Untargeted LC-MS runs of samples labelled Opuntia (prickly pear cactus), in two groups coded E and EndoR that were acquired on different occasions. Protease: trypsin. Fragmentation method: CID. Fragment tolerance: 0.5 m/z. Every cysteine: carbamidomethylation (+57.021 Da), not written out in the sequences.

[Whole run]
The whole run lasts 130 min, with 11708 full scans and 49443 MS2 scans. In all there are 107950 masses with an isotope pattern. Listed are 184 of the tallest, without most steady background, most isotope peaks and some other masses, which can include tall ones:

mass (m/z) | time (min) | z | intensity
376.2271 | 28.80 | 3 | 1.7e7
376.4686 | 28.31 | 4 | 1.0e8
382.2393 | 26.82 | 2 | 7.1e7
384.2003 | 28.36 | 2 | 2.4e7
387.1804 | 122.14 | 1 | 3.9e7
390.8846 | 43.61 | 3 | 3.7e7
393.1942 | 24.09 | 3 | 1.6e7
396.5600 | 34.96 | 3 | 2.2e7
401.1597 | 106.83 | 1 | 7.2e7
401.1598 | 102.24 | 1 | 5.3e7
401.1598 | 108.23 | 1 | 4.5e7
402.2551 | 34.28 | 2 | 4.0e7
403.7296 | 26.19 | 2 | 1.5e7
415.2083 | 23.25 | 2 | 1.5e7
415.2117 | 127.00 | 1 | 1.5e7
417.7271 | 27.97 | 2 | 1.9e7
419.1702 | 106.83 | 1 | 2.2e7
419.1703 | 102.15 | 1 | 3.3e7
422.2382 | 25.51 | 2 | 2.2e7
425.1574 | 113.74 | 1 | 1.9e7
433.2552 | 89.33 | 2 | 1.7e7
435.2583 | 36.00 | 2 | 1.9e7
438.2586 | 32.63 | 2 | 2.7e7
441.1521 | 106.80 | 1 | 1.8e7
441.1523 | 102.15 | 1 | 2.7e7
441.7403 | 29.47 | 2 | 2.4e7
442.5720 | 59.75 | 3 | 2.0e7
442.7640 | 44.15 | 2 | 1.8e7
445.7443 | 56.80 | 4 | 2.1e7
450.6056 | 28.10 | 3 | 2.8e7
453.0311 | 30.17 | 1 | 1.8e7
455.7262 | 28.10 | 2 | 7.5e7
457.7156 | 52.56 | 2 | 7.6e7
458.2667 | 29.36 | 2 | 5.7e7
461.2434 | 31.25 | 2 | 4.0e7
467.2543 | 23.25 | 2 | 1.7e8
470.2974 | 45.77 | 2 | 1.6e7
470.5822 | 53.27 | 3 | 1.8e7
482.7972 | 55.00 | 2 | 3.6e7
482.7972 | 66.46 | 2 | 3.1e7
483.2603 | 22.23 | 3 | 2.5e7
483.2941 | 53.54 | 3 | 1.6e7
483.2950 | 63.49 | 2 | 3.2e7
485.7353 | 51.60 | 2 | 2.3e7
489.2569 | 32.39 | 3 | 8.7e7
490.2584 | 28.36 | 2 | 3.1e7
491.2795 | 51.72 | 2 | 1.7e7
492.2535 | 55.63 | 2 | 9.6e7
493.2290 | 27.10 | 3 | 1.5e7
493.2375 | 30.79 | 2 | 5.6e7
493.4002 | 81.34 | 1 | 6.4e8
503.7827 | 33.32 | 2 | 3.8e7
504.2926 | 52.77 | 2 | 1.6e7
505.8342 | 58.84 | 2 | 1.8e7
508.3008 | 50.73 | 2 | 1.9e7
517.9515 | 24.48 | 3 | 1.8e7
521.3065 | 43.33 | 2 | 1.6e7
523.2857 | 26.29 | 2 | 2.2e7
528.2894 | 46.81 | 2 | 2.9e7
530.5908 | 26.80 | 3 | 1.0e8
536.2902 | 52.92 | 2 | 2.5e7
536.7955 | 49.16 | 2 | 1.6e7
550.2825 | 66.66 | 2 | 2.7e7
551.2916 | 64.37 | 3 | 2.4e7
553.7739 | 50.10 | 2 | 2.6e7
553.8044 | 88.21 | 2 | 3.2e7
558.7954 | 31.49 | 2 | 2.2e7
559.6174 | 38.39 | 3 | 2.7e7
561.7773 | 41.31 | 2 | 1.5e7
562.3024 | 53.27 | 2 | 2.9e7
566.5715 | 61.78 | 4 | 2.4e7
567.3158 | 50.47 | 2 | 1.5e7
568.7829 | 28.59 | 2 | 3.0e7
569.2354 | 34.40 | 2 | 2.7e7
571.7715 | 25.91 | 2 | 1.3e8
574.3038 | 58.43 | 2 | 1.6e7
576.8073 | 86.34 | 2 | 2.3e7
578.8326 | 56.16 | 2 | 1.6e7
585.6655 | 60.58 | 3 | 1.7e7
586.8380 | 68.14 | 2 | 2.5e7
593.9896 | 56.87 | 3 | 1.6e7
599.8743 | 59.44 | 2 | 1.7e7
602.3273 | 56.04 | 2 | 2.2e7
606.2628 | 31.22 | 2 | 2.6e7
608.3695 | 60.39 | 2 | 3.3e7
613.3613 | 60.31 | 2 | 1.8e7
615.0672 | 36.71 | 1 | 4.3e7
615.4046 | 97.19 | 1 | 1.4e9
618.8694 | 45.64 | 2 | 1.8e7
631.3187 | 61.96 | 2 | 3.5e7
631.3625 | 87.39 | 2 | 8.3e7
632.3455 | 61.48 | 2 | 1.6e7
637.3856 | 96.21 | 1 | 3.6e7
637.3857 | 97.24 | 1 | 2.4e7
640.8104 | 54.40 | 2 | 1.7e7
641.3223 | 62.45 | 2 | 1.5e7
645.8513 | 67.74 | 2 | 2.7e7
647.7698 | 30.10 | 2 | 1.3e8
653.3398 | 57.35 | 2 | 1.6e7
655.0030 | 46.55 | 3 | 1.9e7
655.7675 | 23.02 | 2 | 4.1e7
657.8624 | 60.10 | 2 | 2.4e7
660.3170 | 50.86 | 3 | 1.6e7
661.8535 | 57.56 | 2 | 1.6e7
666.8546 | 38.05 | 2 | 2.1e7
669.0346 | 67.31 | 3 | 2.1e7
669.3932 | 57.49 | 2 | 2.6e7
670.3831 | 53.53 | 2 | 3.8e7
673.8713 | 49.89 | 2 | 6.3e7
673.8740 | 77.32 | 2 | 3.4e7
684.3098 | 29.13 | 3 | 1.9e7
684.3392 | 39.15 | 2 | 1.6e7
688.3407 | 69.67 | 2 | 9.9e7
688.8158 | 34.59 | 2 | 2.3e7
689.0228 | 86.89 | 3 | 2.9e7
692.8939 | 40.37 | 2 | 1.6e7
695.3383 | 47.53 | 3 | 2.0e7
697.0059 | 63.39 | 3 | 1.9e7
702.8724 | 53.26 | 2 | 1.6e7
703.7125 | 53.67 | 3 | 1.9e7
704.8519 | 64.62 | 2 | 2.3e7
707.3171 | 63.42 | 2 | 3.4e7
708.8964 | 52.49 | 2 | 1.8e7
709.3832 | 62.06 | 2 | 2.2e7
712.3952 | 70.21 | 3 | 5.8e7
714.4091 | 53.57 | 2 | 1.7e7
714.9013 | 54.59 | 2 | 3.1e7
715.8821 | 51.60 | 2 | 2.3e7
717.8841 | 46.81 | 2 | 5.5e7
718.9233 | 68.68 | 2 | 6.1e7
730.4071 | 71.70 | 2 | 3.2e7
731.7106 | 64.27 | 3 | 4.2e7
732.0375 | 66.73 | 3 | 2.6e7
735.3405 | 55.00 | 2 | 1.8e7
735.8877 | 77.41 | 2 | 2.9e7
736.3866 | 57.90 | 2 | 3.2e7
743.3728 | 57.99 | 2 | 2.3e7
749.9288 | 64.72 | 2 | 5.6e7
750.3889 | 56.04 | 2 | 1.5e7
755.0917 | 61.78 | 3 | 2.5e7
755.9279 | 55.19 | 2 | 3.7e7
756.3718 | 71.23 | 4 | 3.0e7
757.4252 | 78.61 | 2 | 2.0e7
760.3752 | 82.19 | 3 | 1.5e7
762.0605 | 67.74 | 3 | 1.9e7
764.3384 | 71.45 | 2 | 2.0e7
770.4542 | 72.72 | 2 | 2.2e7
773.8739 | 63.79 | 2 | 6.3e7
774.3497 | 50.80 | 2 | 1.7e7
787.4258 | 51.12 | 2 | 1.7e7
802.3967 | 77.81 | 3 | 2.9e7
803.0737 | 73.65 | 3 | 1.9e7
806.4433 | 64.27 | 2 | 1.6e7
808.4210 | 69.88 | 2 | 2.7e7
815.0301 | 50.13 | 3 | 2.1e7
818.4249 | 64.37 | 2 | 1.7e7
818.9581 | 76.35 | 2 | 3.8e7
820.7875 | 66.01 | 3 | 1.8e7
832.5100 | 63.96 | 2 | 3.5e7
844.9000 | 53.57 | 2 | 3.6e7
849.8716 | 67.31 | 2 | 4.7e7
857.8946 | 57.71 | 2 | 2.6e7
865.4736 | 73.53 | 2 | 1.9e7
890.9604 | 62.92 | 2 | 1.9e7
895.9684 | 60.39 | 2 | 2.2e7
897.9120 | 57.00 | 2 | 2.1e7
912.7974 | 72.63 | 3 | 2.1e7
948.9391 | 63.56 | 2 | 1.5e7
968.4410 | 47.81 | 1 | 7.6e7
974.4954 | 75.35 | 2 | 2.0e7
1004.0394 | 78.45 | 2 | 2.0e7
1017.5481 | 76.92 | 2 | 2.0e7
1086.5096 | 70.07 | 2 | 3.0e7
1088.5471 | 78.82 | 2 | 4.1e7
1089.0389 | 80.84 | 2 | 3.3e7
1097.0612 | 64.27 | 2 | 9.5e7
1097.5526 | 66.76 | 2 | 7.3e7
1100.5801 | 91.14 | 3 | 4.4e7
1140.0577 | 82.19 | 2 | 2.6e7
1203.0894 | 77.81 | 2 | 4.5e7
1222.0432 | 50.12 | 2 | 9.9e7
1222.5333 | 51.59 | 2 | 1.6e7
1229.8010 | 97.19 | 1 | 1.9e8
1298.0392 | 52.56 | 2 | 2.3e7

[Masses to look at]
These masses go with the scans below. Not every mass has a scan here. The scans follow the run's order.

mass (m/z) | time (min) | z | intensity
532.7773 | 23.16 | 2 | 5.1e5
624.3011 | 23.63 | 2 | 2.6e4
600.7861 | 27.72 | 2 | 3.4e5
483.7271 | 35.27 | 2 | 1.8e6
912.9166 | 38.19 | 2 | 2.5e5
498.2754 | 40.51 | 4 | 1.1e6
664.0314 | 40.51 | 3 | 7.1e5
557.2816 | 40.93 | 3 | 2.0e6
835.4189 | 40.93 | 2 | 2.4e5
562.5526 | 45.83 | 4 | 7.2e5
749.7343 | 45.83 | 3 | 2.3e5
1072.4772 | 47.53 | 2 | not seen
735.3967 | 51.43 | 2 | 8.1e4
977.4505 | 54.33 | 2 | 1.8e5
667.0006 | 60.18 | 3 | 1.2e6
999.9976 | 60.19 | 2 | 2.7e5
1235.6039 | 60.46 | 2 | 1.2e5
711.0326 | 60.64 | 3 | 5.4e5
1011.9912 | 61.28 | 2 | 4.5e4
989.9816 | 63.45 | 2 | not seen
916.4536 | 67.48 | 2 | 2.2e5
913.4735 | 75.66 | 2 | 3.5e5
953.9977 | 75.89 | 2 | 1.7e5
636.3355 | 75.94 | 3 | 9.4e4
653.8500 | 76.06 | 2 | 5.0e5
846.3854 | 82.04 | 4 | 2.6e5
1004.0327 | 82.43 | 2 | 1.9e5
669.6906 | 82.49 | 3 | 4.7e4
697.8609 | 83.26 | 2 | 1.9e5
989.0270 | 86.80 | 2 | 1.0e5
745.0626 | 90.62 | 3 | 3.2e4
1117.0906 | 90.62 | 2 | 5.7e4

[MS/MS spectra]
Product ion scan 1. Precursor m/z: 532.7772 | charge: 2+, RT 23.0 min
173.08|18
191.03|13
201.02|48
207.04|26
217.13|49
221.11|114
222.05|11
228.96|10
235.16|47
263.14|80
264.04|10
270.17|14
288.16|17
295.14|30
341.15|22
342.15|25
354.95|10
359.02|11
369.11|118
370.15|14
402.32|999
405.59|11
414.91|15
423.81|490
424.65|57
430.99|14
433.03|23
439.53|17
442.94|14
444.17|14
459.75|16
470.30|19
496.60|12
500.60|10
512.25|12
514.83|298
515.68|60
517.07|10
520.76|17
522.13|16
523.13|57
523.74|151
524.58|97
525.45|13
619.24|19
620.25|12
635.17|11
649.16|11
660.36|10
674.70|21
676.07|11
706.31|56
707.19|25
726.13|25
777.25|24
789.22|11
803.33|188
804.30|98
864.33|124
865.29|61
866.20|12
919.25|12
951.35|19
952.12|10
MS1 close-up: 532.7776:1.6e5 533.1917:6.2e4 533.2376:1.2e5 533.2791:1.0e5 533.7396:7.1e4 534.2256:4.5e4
Interpretation: LSSASTELEK (0.95)
Fragment ions: b2 201.02, b4-H2O 341.15, y8-H2O++ 423.81, precursor-H2O++ 523.74, y6 706.31, y6 isotope 707.19, y7 777.25, y8 864.33, y8 isotope 865.29

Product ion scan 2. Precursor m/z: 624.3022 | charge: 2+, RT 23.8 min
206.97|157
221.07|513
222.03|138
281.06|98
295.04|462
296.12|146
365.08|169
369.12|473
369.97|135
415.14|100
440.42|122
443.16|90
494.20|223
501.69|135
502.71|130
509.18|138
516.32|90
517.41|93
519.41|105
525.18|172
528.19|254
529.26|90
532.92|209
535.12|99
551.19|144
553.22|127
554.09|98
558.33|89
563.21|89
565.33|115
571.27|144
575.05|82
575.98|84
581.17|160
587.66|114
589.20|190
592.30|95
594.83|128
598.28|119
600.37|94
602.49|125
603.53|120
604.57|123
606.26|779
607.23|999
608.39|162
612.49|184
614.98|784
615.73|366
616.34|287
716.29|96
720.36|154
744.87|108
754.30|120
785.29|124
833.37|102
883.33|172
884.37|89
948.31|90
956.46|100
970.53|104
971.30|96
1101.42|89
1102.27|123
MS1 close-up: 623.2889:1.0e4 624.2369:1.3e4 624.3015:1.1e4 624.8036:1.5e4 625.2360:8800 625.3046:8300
Interpretation: REEIPEESMK (0.95)
Fragment ions: y3 365.08, b3 415.14, y4 494.20, b4 528.19, b4 isotope 529.26, b5-H2O 607.23, b5-H2O isotope 608.39, precursor-H2O++ 614.98, y6 720.36, b6 754.30, y7 833.37, b7 883.33, b7 isotope 884.37, b9 1101.42

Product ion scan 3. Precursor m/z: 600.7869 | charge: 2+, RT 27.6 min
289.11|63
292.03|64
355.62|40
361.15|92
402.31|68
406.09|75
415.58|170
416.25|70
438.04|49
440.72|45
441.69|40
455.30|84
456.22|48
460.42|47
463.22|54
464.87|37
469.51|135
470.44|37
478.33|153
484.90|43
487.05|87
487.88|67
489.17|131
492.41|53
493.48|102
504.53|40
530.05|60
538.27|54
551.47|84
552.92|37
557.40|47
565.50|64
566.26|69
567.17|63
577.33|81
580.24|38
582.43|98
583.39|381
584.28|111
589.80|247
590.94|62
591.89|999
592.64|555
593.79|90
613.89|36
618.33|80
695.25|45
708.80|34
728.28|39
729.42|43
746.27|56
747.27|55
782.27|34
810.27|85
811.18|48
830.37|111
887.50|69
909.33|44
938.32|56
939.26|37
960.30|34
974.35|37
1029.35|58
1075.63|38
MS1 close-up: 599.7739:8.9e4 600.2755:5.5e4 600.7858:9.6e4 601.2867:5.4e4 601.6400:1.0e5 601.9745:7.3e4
Interpretation: QYYQESLNR (0.99)
Fragment ions: y2 289.11, y3 402.31, b3 455.30, y4 489.17, b4-NH3 566.26, b4 583.39, b4 isotope 584.28, precursor-H2O++ 591.89, precursor-NH3++ 592.64, y5 618.33, b5-NH3 695.25, y6-NH3 729.42, b6-NH3 782.27

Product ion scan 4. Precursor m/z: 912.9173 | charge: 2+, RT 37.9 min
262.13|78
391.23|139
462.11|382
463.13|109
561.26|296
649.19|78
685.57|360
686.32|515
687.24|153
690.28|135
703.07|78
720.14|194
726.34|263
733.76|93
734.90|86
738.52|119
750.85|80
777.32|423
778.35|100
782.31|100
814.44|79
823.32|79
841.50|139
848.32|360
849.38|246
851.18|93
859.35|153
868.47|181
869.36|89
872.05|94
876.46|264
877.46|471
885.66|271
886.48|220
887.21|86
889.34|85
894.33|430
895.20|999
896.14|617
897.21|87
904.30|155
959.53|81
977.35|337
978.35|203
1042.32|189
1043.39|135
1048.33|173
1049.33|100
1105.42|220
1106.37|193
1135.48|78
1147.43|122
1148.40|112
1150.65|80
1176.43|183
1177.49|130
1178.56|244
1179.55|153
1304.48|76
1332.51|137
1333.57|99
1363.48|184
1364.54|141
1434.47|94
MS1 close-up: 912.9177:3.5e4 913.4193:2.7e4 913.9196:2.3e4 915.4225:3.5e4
Interpretation: VYEEQAQEASEVAESR (0.99)
Fragment ions: y2 262.13, y3 391.23, y4 462.11, y4 isotope 463.13, y5 561.26, b5 649.19, y6 690.28, b6-NH3 703.07, b6 720.14, y7 777.32, y7 isotope 778.35, y8 or b7 848.32, y9 977.35, y9 isotope 978.35, b9 1048.33, b9 isotope 1049.33, y10 1105.42, y10 isotope 1106.37, b10 1135.48, y11 1176.43, y11 isotope 1177.49, y12 1304.48, b12 1363.48, b12 isotope 1364.54, b13 1434.47

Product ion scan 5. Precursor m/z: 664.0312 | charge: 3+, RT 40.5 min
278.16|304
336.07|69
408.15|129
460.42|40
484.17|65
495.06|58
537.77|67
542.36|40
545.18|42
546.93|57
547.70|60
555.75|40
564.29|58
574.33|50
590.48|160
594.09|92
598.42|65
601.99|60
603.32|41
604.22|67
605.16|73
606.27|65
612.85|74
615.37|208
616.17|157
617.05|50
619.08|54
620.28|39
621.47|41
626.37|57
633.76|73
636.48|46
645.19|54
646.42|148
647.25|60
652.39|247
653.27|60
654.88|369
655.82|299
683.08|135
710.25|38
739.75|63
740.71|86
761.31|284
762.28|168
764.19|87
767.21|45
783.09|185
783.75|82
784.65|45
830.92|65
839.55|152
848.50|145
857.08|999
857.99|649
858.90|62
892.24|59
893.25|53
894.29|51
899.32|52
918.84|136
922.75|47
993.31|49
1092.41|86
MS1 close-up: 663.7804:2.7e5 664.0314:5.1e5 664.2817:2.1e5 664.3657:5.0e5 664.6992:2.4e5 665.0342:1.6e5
Interpretation: GPGTLSIGKPAIHPATVDMK (0.99)
Fragment ions: y2 278.16, b5-H2O 408.15, b12++ 546.93, y11++ 590.48, b13++ or b19+++ 615.37, b7 626.37, y13++ or b8 683.08, b16-H2O++ 740.71, y7 761.31, y7 isotope 762.28, y15++ 783.09, y16++ 839.55, b18++ 857.08, y18++ 918.84, b12 1092.41

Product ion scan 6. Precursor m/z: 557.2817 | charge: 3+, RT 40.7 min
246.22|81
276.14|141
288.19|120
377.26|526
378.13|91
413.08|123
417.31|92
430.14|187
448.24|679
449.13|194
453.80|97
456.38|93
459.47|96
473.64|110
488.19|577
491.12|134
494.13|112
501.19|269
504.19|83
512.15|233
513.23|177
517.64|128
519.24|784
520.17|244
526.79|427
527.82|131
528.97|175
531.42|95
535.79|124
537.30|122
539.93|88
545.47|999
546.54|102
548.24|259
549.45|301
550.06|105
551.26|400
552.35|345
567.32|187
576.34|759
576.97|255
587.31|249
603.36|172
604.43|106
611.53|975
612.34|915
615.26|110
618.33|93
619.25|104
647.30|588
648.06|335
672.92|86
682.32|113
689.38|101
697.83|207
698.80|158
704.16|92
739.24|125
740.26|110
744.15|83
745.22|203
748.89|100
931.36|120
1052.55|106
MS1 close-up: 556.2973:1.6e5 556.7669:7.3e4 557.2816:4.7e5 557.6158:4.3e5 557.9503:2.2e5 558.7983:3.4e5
Interpretation: WLHDNVSAEVAATTR (0.90)
Fragment ions: y2 276.14, y3 377.26, y3 isotope 378.13, y4 448.24, y4 isotope 449.13, y5 519.24, y5 isotope 520.17, b9++ 526.79, precursor-H2O+++ 551.26, b10++ 576.34, b11++ 611.53, y6 618.33, b12++ 647.30, b13++ 697.83, b9 1052.55

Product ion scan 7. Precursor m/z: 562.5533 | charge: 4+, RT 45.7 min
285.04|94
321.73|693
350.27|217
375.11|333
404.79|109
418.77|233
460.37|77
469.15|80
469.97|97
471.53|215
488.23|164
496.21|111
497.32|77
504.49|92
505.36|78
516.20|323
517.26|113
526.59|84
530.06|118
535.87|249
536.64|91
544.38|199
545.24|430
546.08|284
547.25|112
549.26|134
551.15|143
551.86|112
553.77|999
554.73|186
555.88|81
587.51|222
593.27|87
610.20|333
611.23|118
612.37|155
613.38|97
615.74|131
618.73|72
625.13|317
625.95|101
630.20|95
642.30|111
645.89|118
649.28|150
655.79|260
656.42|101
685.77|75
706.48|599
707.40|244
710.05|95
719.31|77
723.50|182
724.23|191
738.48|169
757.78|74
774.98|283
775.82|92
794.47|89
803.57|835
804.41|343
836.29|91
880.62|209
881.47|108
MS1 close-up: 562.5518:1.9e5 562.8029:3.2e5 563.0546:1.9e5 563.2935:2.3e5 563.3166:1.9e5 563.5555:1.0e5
Interpretation: INHGEWVTSVKPSLGPGIAER (0.99)
Fragment ions: y6++ 321.73, y3 375.11, b7++ 418.77, y4 488.23, y5 545.24, b5 551.15, y12++ 612.37, b18+++ 625.13, y6 642.30, y13++ 655.79, y14++ 706.48, b6-H2O 719.31, b14++ 774.98, y8-H2O or b15-H2O++ 794.47, b15++ 803.57, b7 836.29, b17++ 880.62

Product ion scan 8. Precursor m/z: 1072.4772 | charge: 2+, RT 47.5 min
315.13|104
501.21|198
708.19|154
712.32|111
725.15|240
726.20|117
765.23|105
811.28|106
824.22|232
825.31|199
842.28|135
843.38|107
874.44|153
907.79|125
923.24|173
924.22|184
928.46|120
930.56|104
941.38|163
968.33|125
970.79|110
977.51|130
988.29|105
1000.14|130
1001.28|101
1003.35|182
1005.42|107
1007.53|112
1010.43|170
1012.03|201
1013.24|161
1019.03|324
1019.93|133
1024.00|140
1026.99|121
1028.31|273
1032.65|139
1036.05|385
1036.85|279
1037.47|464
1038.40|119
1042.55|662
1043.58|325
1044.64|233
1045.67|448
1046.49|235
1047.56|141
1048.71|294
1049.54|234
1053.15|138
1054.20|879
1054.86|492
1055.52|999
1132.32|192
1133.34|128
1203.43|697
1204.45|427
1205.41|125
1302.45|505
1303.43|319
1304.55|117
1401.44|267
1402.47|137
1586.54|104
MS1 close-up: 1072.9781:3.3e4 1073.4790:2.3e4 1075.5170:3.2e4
Interpretation: EGQENGGAVVAEEEEDWPAK (0.99)
Fragment ions: y3 315.13, y4 501.21, b8-H2O 725.15, y14++ 765.23, b9-H2O 824.22, b9 842.28, b10-H2O 923.24, b10-NH3 924.22, b10 941.38, y8 1003.35, y9 1132.32, y9 isotope 1133.34, y10 1203.43, y10 isotope 1204.45, y11 1302.45, y11 isotope 1303.43, y12 1401.44, y12 isotope 1402.47, y15 1586.54

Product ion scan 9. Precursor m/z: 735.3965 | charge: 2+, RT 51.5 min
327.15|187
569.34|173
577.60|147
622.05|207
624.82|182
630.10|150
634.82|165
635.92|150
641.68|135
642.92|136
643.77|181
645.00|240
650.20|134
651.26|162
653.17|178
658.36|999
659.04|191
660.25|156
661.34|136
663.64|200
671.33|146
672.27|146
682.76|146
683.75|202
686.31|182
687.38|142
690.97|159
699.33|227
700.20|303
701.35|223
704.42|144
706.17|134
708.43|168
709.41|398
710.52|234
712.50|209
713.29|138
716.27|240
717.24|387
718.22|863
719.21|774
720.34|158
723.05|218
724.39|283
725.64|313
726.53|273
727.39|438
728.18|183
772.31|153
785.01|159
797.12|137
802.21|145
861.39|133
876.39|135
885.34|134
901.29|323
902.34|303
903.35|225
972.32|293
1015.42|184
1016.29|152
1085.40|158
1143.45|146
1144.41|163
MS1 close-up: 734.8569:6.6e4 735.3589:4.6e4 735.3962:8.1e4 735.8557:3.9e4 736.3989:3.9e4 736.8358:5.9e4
Interpretation: NLVQITDPAEIEK (0.90)
Fragment ions: b3 327.15, y11++ 622.05, y6 686.31, y9 1015.42, y10 1143.45

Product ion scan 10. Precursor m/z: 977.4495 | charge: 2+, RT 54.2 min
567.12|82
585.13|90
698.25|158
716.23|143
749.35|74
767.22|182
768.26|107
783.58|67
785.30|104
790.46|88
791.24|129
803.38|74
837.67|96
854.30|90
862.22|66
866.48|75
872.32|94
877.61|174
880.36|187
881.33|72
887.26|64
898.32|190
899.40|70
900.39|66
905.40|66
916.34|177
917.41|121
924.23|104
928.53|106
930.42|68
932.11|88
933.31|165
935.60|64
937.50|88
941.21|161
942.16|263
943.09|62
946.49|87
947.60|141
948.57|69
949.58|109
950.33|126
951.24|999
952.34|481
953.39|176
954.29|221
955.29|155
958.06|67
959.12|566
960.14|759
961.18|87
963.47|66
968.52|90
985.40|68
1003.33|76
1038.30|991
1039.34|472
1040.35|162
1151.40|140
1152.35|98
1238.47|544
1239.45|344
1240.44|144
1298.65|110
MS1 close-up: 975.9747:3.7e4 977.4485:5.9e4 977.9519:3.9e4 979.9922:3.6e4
Interpretation: LSEADSISLSPDSDDFAGK (0.90)
Fragment ions: b6-H2O 585.13, b7-H2O 698.25, b7 716.23, b8-H2O 785.30, b8 803.38, y8 854.30, b9-H2O 898.32, b9-H2O isotope 899.40, b9 916.34, b9 isotope 917.41, y9-H2O 933.31, y9 951.24, y9 isotope 952.34, precursor-H2O++ 968.52, b10-H2O 985.40, b10 1003.33, y10 1038.30, y10 isotope 1039.34, y11 1151.40, y11 isotope 1152.35, y12 1238.47, y12 isotope 1239.45

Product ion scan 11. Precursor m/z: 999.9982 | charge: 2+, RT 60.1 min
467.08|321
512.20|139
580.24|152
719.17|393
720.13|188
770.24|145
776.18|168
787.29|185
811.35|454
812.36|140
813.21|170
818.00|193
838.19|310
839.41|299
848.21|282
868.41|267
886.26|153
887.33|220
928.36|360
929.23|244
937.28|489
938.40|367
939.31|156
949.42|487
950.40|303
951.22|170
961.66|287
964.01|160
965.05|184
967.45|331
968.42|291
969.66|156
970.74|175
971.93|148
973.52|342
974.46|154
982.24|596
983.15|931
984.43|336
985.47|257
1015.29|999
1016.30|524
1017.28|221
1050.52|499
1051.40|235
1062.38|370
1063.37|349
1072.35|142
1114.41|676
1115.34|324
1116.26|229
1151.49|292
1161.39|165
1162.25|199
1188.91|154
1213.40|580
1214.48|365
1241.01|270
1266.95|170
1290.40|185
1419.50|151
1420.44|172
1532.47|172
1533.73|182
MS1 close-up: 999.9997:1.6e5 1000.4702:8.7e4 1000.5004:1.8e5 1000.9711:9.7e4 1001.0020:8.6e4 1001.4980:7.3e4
Interpretation: SHEILEEVITESDEGALK (0.90)
Fragment ions: b4 467.08, b5 580.24, y7 719.17, y7 isotope 720.13, b7 838.19, y8 848.21, b8 937.28, b8 isotope 938.40, y9 949.42, y9 isotope 950.40, b9 1050.52, b9 isotope 1051.40, y10 1062.38, b10 1151.49, y11 1161.39, y12 1290.40, y13 1419.50, y14 1532.47

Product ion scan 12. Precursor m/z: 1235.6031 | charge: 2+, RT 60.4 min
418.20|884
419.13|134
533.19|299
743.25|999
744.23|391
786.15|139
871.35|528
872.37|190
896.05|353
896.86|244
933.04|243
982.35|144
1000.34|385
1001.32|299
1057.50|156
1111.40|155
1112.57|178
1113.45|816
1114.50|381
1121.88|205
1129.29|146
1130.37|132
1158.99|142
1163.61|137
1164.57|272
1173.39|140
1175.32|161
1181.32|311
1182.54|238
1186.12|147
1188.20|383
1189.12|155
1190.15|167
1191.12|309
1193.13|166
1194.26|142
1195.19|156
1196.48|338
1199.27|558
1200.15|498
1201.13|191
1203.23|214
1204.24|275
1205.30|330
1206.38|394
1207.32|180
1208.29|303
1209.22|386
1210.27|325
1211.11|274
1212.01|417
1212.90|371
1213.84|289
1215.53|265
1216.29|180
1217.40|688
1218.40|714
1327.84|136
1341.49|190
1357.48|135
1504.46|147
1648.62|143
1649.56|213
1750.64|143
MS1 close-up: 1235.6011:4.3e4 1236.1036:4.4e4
Interpretation: VEELSYTGSYLDIEKPIN(+0.98)AGDR (0.95)
Fragment ions: y4 418.20, y4 isotope 419.13, y5 533.19, y7 743.25, y7 isotope 744.23, y8 871.35, y8 isotope 872.37, y9-H2O 982.35, y9 1000.34, y9 isotope 1001.32, b10-H2O 1111.40, y10 1113.45, y10 isotope 1114.50, b10 1129.29, y21++ 1186.12, y12 1341.49, b12 1357.48, y13 1504.46, y15 1648.62

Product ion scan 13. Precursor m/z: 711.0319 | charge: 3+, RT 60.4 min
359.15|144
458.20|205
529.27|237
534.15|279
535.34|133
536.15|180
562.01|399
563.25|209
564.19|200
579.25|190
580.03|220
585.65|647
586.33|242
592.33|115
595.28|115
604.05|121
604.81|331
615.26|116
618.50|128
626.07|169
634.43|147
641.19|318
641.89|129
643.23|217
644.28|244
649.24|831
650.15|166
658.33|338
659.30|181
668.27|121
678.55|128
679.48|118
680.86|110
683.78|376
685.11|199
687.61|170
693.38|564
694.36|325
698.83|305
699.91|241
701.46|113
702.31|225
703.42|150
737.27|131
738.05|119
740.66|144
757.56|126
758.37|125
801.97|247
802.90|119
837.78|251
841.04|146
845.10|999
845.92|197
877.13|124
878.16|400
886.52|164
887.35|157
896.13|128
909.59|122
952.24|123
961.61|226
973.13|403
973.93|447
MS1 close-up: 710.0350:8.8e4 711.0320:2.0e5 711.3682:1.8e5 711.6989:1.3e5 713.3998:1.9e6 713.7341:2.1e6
Interpretation: VSPNYHLYSPSEVEAVIAR (0.99)
Fragment ions: y3 359.15, y4 458.20, y5 529.27, y11++ 579.25, y17+++ 649.24, y6 658.33, y6 isotope 659.30, b13++ 737.27, y7 757.56, b14++ 801.97, y8 886.52, y17++ 973.13

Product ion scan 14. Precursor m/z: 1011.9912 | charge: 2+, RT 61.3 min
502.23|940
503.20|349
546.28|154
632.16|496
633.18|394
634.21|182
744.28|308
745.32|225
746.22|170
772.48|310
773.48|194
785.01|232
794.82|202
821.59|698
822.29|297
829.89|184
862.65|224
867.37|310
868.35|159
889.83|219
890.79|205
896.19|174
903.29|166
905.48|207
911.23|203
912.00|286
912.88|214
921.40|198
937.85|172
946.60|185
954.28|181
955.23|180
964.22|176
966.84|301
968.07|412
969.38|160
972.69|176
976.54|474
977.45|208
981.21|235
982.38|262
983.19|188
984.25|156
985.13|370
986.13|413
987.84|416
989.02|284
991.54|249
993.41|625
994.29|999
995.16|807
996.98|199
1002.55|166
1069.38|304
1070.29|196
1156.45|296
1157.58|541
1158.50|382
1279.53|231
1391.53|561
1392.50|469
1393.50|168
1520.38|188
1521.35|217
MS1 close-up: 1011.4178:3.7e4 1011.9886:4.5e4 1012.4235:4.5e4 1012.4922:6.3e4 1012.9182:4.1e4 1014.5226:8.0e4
Interpretation: ADIIFFCSPNNPTGAAATR (0.90)
Fragment ions: y6 546.28, y8 744.28, y16++ 862.65, b7 867.37, b7 isotope 868.35, b8 954.28, y18++ 976.54, y11 1069.38, y11 isotope 1070.29, y12 1156.45, b11 1279.53

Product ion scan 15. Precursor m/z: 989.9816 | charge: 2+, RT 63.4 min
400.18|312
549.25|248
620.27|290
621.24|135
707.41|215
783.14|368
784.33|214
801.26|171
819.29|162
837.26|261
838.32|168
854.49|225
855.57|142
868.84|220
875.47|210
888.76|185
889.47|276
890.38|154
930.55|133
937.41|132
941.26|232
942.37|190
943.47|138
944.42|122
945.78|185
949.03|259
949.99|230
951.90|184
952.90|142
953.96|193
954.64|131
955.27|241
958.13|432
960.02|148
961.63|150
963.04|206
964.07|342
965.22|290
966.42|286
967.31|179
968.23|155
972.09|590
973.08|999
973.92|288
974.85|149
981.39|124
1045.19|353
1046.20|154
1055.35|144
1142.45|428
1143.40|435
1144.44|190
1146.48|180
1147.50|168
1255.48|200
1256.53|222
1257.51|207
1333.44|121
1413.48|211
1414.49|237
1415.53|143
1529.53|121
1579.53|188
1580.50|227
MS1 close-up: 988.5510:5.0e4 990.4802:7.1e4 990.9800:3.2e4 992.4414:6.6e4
Interpretation: IASSDSYISNSAYANFLR (0.90)
Fragment ions: y4 549.25, y5 620.27, y5 isotope 621.24, y6 783.14, y6 isotope 784.33, b8-H2O 819.29, b8 837.26, b8 isotope 838.32, y7 or y15++ 854.49, y8 941.26, y9 1055.35, y10 1142.45, y11 1255.48, b14-NH3 1413.48

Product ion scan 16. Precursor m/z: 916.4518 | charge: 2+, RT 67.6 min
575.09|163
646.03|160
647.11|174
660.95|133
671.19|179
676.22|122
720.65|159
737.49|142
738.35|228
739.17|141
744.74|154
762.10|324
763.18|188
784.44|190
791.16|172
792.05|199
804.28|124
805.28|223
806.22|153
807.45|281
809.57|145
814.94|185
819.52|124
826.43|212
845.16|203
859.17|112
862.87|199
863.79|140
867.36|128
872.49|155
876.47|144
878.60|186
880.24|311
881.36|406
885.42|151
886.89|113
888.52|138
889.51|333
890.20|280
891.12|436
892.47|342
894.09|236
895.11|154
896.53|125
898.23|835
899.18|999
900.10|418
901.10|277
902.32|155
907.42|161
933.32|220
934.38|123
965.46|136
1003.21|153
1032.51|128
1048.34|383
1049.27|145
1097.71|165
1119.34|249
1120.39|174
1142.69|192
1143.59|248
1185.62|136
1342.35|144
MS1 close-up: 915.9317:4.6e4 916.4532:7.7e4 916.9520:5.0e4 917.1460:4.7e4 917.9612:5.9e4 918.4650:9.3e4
Interpretation: ILEEDLADGAEWTLEK (0.99)
Fragment ions: y5 676.22, y6 805.28, y7 876.47, b8-H2O 881.36, b8 899.18, b8 isotope 900.10, precursor-H2O++ 907.42, y8 933.32, y8 isotope 934.38, y9 1048.34, y9 isotope 1049.27, y10 1119.34, y10 isotope 1120.39

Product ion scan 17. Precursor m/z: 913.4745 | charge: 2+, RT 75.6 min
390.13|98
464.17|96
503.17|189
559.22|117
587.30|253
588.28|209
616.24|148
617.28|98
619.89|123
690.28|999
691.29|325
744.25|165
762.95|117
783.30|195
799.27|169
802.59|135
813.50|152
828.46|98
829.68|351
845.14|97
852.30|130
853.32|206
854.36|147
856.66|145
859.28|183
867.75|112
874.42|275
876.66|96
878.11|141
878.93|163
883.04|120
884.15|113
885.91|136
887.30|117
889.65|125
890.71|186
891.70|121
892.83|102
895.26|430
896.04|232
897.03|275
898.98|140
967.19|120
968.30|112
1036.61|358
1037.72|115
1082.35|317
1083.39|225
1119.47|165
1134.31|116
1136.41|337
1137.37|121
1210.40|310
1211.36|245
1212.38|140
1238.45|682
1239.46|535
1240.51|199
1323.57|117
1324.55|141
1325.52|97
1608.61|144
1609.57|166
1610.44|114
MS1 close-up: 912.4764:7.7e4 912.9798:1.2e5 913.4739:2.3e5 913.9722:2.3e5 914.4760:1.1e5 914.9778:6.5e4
Interpretation: FLELLQDNYPEFVAK (0.99)
Fragment ions: b3 390.13, y4 464.17, b4 503.17, b5 616.24, y6 690.28, y6 isotope 691.29, b6 744.25, y13++ 783.30, y7 853.32, b7 859.28, y9 1082.35, y9 isotope 1083.39, b9-NH3 1119.47, b9 1136.41, b9 isotope 1137.37, y10 1210.40, y10 isotope 1211.36, y11 1323.57, b13 1608.61, b13 isotope 1609.57

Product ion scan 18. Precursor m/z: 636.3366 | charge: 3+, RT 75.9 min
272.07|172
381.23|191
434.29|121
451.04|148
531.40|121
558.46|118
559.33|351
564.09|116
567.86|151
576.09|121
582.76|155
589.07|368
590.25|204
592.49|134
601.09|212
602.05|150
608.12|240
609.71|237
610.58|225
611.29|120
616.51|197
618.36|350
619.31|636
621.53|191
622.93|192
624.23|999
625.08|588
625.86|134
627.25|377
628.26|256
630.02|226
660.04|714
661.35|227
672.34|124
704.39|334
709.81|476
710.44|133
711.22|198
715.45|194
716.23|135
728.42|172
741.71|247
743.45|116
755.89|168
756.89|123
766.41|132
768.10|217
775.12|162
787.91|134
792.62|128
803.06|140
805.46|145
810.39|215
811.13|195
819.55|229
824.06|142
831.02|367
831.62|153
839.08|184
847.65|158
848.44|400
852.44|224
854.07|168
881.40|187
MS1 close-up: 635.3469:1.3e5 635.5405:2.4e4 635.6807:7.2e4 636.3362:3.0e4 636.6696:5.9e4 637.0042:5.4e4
Interpretation: LVYEANPLSFIAEQAGGK (0.90)
Fragment ions: b10++ 567.86, y6 589.07, b11++ 624.23, b12++ 660.04, b6-H2O 672.34, y15++ 766.41, b15++ 824.06, b16++ 852.44

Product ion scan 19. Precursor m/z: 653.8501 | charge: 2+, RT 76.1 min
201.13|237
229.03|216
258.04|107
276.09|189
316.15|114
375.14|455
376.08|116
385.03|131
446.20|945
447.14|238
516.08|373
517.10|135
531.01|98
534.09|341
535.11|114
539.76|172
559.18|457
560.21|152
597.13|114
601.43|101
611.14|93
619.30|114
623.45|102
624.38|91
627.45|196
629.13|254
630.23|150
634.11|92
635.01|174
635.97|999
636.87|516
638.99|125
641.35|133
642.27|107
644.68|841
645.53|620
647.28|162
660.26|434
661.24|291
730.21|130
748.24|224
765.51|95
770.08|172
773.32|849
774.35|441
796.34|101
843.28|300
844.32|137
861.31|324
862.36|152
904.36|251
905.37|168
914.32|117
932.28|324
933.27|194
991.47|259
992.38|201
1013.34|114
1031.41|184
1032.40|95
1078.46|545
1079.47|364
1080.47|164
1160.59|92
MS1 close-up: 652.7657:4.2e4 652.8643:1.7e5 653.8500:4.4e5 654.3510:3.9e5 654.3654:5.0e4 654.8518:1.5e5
Interpretation: DLSSMLTLAVEK (0.99)
Fragment ions: b2 229.03, y2-H2O 258.04, y2 276.09, b3 316.15, y3 375.14, y3 isotope 376.08, b4-H2O 385.03, y4 446.20, y4 isotope 447.14, b5-H2O 516.08, b5-H2O isotope 517.10, b5 534.09, b5 isotope 535.11, y10++ 539.76, y5 559.18, y5 isotope 560.21, b6-H2O 629.13, precursor-H2O++ 644.68, b6 647.28, y6 660.26, b7-H2O 730.21, b7 748.24, y7 773.32, y7 isotope 774.35, b8-H2O 843.28, b8-H2O isotope 844.32, b8 861.31, b8 isotope 862.36, y8 904.36, y8 isotope 905.37, b9-H2O 914.32, b9 932.28, b9 isotope 933.27, y9 991.47, y9 isotope 992.38, b10-H2O 1013.34, b10 1031.41, b10 isotope 1032.40, y10 1078.46, y10 isotope 1079.47, b11 1160.59

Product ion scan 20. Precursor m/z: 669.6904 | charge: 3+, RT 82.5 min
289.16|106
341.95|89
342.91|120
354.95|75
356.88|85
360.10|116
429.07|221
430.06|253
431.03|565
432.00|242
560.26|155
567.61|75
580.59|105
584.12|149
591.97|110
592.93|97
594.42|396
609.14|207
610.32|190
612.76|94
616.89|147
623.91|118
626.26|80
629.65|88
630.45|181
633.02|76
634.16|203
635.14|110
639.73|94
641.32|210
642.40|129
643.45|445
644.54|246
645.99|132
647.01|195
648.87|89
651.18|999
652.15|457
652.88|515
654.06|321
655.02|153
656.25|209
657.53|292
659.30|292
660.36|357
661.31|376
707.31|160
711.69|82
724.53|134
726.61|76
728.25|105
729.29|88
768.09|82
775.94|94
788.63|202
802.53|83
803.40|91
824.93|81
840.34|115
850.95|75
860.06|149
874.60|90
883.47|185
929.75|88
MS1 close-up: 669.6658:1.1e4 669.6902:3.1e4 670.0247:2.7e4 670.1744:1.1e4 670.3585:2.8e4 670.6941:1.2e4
Interpretation: LQYTSAPDVLVLFEAANR (0.90)
Fragment ions: y2 289.16, y3 360.10, y4 431.03, y5 560.26, b11++ 594.42, y11++ 623.91, b12++ 651.18, y6 707.31, b13++ 724.53, b16-H2O++ 850.95, b16++ 860.06, y16++ 883.47

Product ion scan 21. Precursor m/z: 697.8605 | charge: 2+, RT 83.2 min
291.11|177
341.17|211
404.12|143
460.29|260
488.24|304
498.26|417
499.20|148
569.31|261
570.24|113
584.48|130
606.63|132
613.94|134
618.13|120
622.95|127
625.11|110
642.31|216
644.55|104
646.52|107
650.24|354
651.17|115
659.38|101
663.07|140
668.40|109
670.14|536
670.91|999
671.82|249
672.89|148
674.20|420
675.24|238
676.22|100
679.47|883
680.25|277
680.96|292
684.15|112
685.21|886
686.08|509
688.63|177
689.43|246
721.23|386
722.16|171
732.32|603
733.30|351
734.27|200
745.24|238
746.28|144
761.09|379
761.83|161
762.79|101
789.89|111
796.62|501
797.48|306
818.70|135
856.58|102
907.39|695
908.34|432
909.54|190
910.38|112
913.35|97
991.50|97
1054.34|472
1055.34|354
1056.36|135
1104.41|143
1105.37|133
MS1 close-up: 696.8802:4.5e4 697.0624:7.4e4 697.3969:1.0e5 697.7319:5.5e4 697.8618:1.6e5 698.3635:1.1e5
Interpretation: GGILFWADMLGSK (0.99)
Fragment ions: y3 291.11, b4 341.17, y4 404.12, a5 460.29, b5 488.24, y6 650.24, y6 isotope 651.17, b6 674.20, b6 isotope 675.24, precursor-H2O++ 688.63, y7 721.23, y7 isotope 722.16, b7 745.24, b7 isotope 746.28, y8 907.39, y8 isotope 908.34, b9 991.50, y9 1054.34, y9 isotope 1055.34, b10 1104.41

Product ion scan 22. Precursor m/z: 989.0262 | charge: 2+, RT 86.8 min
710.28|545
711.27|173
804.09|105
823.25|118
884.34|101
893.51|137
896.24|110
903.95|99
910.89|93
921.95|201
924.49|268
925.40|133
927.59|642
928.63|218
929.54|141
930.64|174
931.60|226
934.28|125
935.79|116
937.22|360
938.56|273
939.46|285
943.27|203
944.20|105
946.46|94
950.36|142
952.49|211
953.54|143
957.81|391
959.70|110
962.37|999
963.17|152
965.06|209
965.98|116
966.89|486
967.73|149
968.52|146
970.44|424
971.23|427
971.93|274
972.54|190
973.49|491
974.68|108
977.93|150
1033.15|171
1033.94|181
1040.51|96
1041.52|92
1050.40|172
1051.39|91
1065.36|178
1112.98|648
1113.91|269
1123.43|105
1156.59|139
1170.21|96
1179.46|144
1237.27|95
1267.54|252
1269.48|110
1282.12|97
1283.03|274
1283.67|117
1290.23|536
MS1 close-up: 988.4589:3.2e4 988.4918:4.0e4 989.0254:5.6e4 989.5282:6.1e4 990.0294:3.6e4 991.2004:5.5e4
Interpretation: ILTELLDELNIGDYEVK (0.90)
Fragment ions: y6 710.28, y6 isotope 711.27, y7 823.25, b8 927.59, b8 isotope 928.63, y8 937.22, b9 1040.51, y9 1050.40, y9 isotope 1051.39, y10 1179.46, b11 1267.54

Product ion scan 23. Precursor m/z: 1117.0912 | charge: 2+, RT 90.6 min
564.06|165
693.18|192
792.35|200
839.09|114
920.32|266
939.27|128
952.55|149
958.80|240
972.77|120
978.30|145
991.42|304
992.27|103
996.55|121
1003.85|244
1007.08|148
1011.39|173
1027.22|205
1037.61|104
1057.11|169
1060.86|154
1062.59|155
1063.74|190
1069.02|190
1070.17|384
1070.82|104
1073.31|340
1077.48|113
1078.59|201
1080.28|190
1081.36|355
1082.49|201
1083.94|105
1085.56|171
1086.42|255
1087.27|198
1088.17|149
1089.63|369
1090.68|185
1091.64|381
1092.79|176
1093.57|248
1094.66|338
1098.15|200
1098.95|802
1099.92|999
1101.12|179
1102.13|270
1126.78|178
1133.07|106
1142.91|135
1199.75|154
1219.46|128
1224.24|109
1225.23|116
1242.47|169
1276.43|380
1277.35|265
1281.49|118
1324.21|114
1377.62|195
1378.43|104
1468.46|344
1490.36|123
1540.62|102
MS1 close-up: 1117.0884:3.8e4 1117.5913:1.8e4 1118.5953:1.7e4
Interpretation: VTLAEASALTGDIAQVEEFIR (0.90)
Fragment ions: y5 693.18, y6 792.35, y7 920.32, y8 991.42, y8 isotope 992.27, b11-H2O 996.55, y10 1219.46, b13 1242.47, y11 1276.43, y11 isotope 1277.35, y12 1377.62, y12 isotope 1378.43, b16 1540.62

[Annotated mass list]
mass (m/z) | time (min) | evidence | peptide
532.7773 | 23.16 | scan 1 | LSSASTELEK
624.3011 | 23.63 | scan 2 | REEIPEESMK
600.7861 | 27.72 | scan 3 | QYYQESLNR
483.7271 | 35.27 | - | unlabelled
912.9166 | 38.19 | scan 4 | VYEEQAQEASEVAESR
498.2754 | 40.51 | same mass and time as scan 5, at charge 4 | GPGTLSIGKPAIHPATVDMK
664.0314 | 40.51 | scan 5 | GPGTLSIGKPAIHPATVDMK
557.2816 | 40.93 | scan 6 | WLHDNVSAEVAATTR
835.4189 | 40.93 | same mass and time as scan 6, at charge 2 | WLHDNVSAEVAATTR
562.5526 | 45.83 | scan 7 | INHGEWVTSVKPSLGPGIAER
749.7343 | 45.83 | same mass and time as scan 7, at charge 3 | INHGEWVTSVKPSLGPGIAER
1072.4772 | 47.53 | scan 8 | EGQENGGAVVAEEEEDWPAK
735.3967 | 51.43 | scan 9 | NLVQITDPAEIEK
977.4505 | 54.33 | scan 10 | LSEADSISLSPDSDDFAGK
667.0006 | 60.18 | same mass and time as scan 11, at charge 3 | SHEILEEVITESDEGALK
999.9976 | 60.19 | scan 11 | SHEILEEVITESDEGALK
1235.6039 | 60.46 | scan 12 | VEELSYTGSYLDIEKPIN(+0.98)AGDR
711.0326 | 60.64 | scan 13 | VSPNYHLYSPSEVEAVIAR
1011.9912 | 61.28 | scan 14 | ADIIFFCSPNNPTGAAATR
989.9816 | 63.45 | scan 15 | IASSDSYISNSAYANFLR
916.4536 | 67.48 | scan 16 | ILEEDLADGAEWTLEK
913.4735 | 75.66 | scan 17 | FLELLQDNYPEFVAK
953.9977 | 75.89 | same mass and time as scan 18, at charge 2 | LVYEANPLSFIAEQAGGK
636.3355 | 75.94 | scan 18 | LVYEANPLSFIAEQAGGK
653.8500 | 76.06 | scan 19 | DLSSMLTLAVEK
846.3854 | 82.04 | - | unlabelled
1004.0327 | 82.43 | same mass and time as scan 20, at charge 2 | LQYTSAPDVLVLFEAANR
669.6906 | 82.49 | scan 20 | LQYTSAPDVLVLFEAANR
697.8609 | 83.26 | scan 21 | GGILFWADMLGSK
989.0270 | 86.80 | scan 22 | ILTELLDELNIGDYEVK
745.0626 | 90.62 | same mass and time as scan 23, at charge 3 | VTLAEASALTGDIAQVEEFIR
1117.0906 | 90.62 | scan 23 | VTLAEASALTGDIAQVEEFIR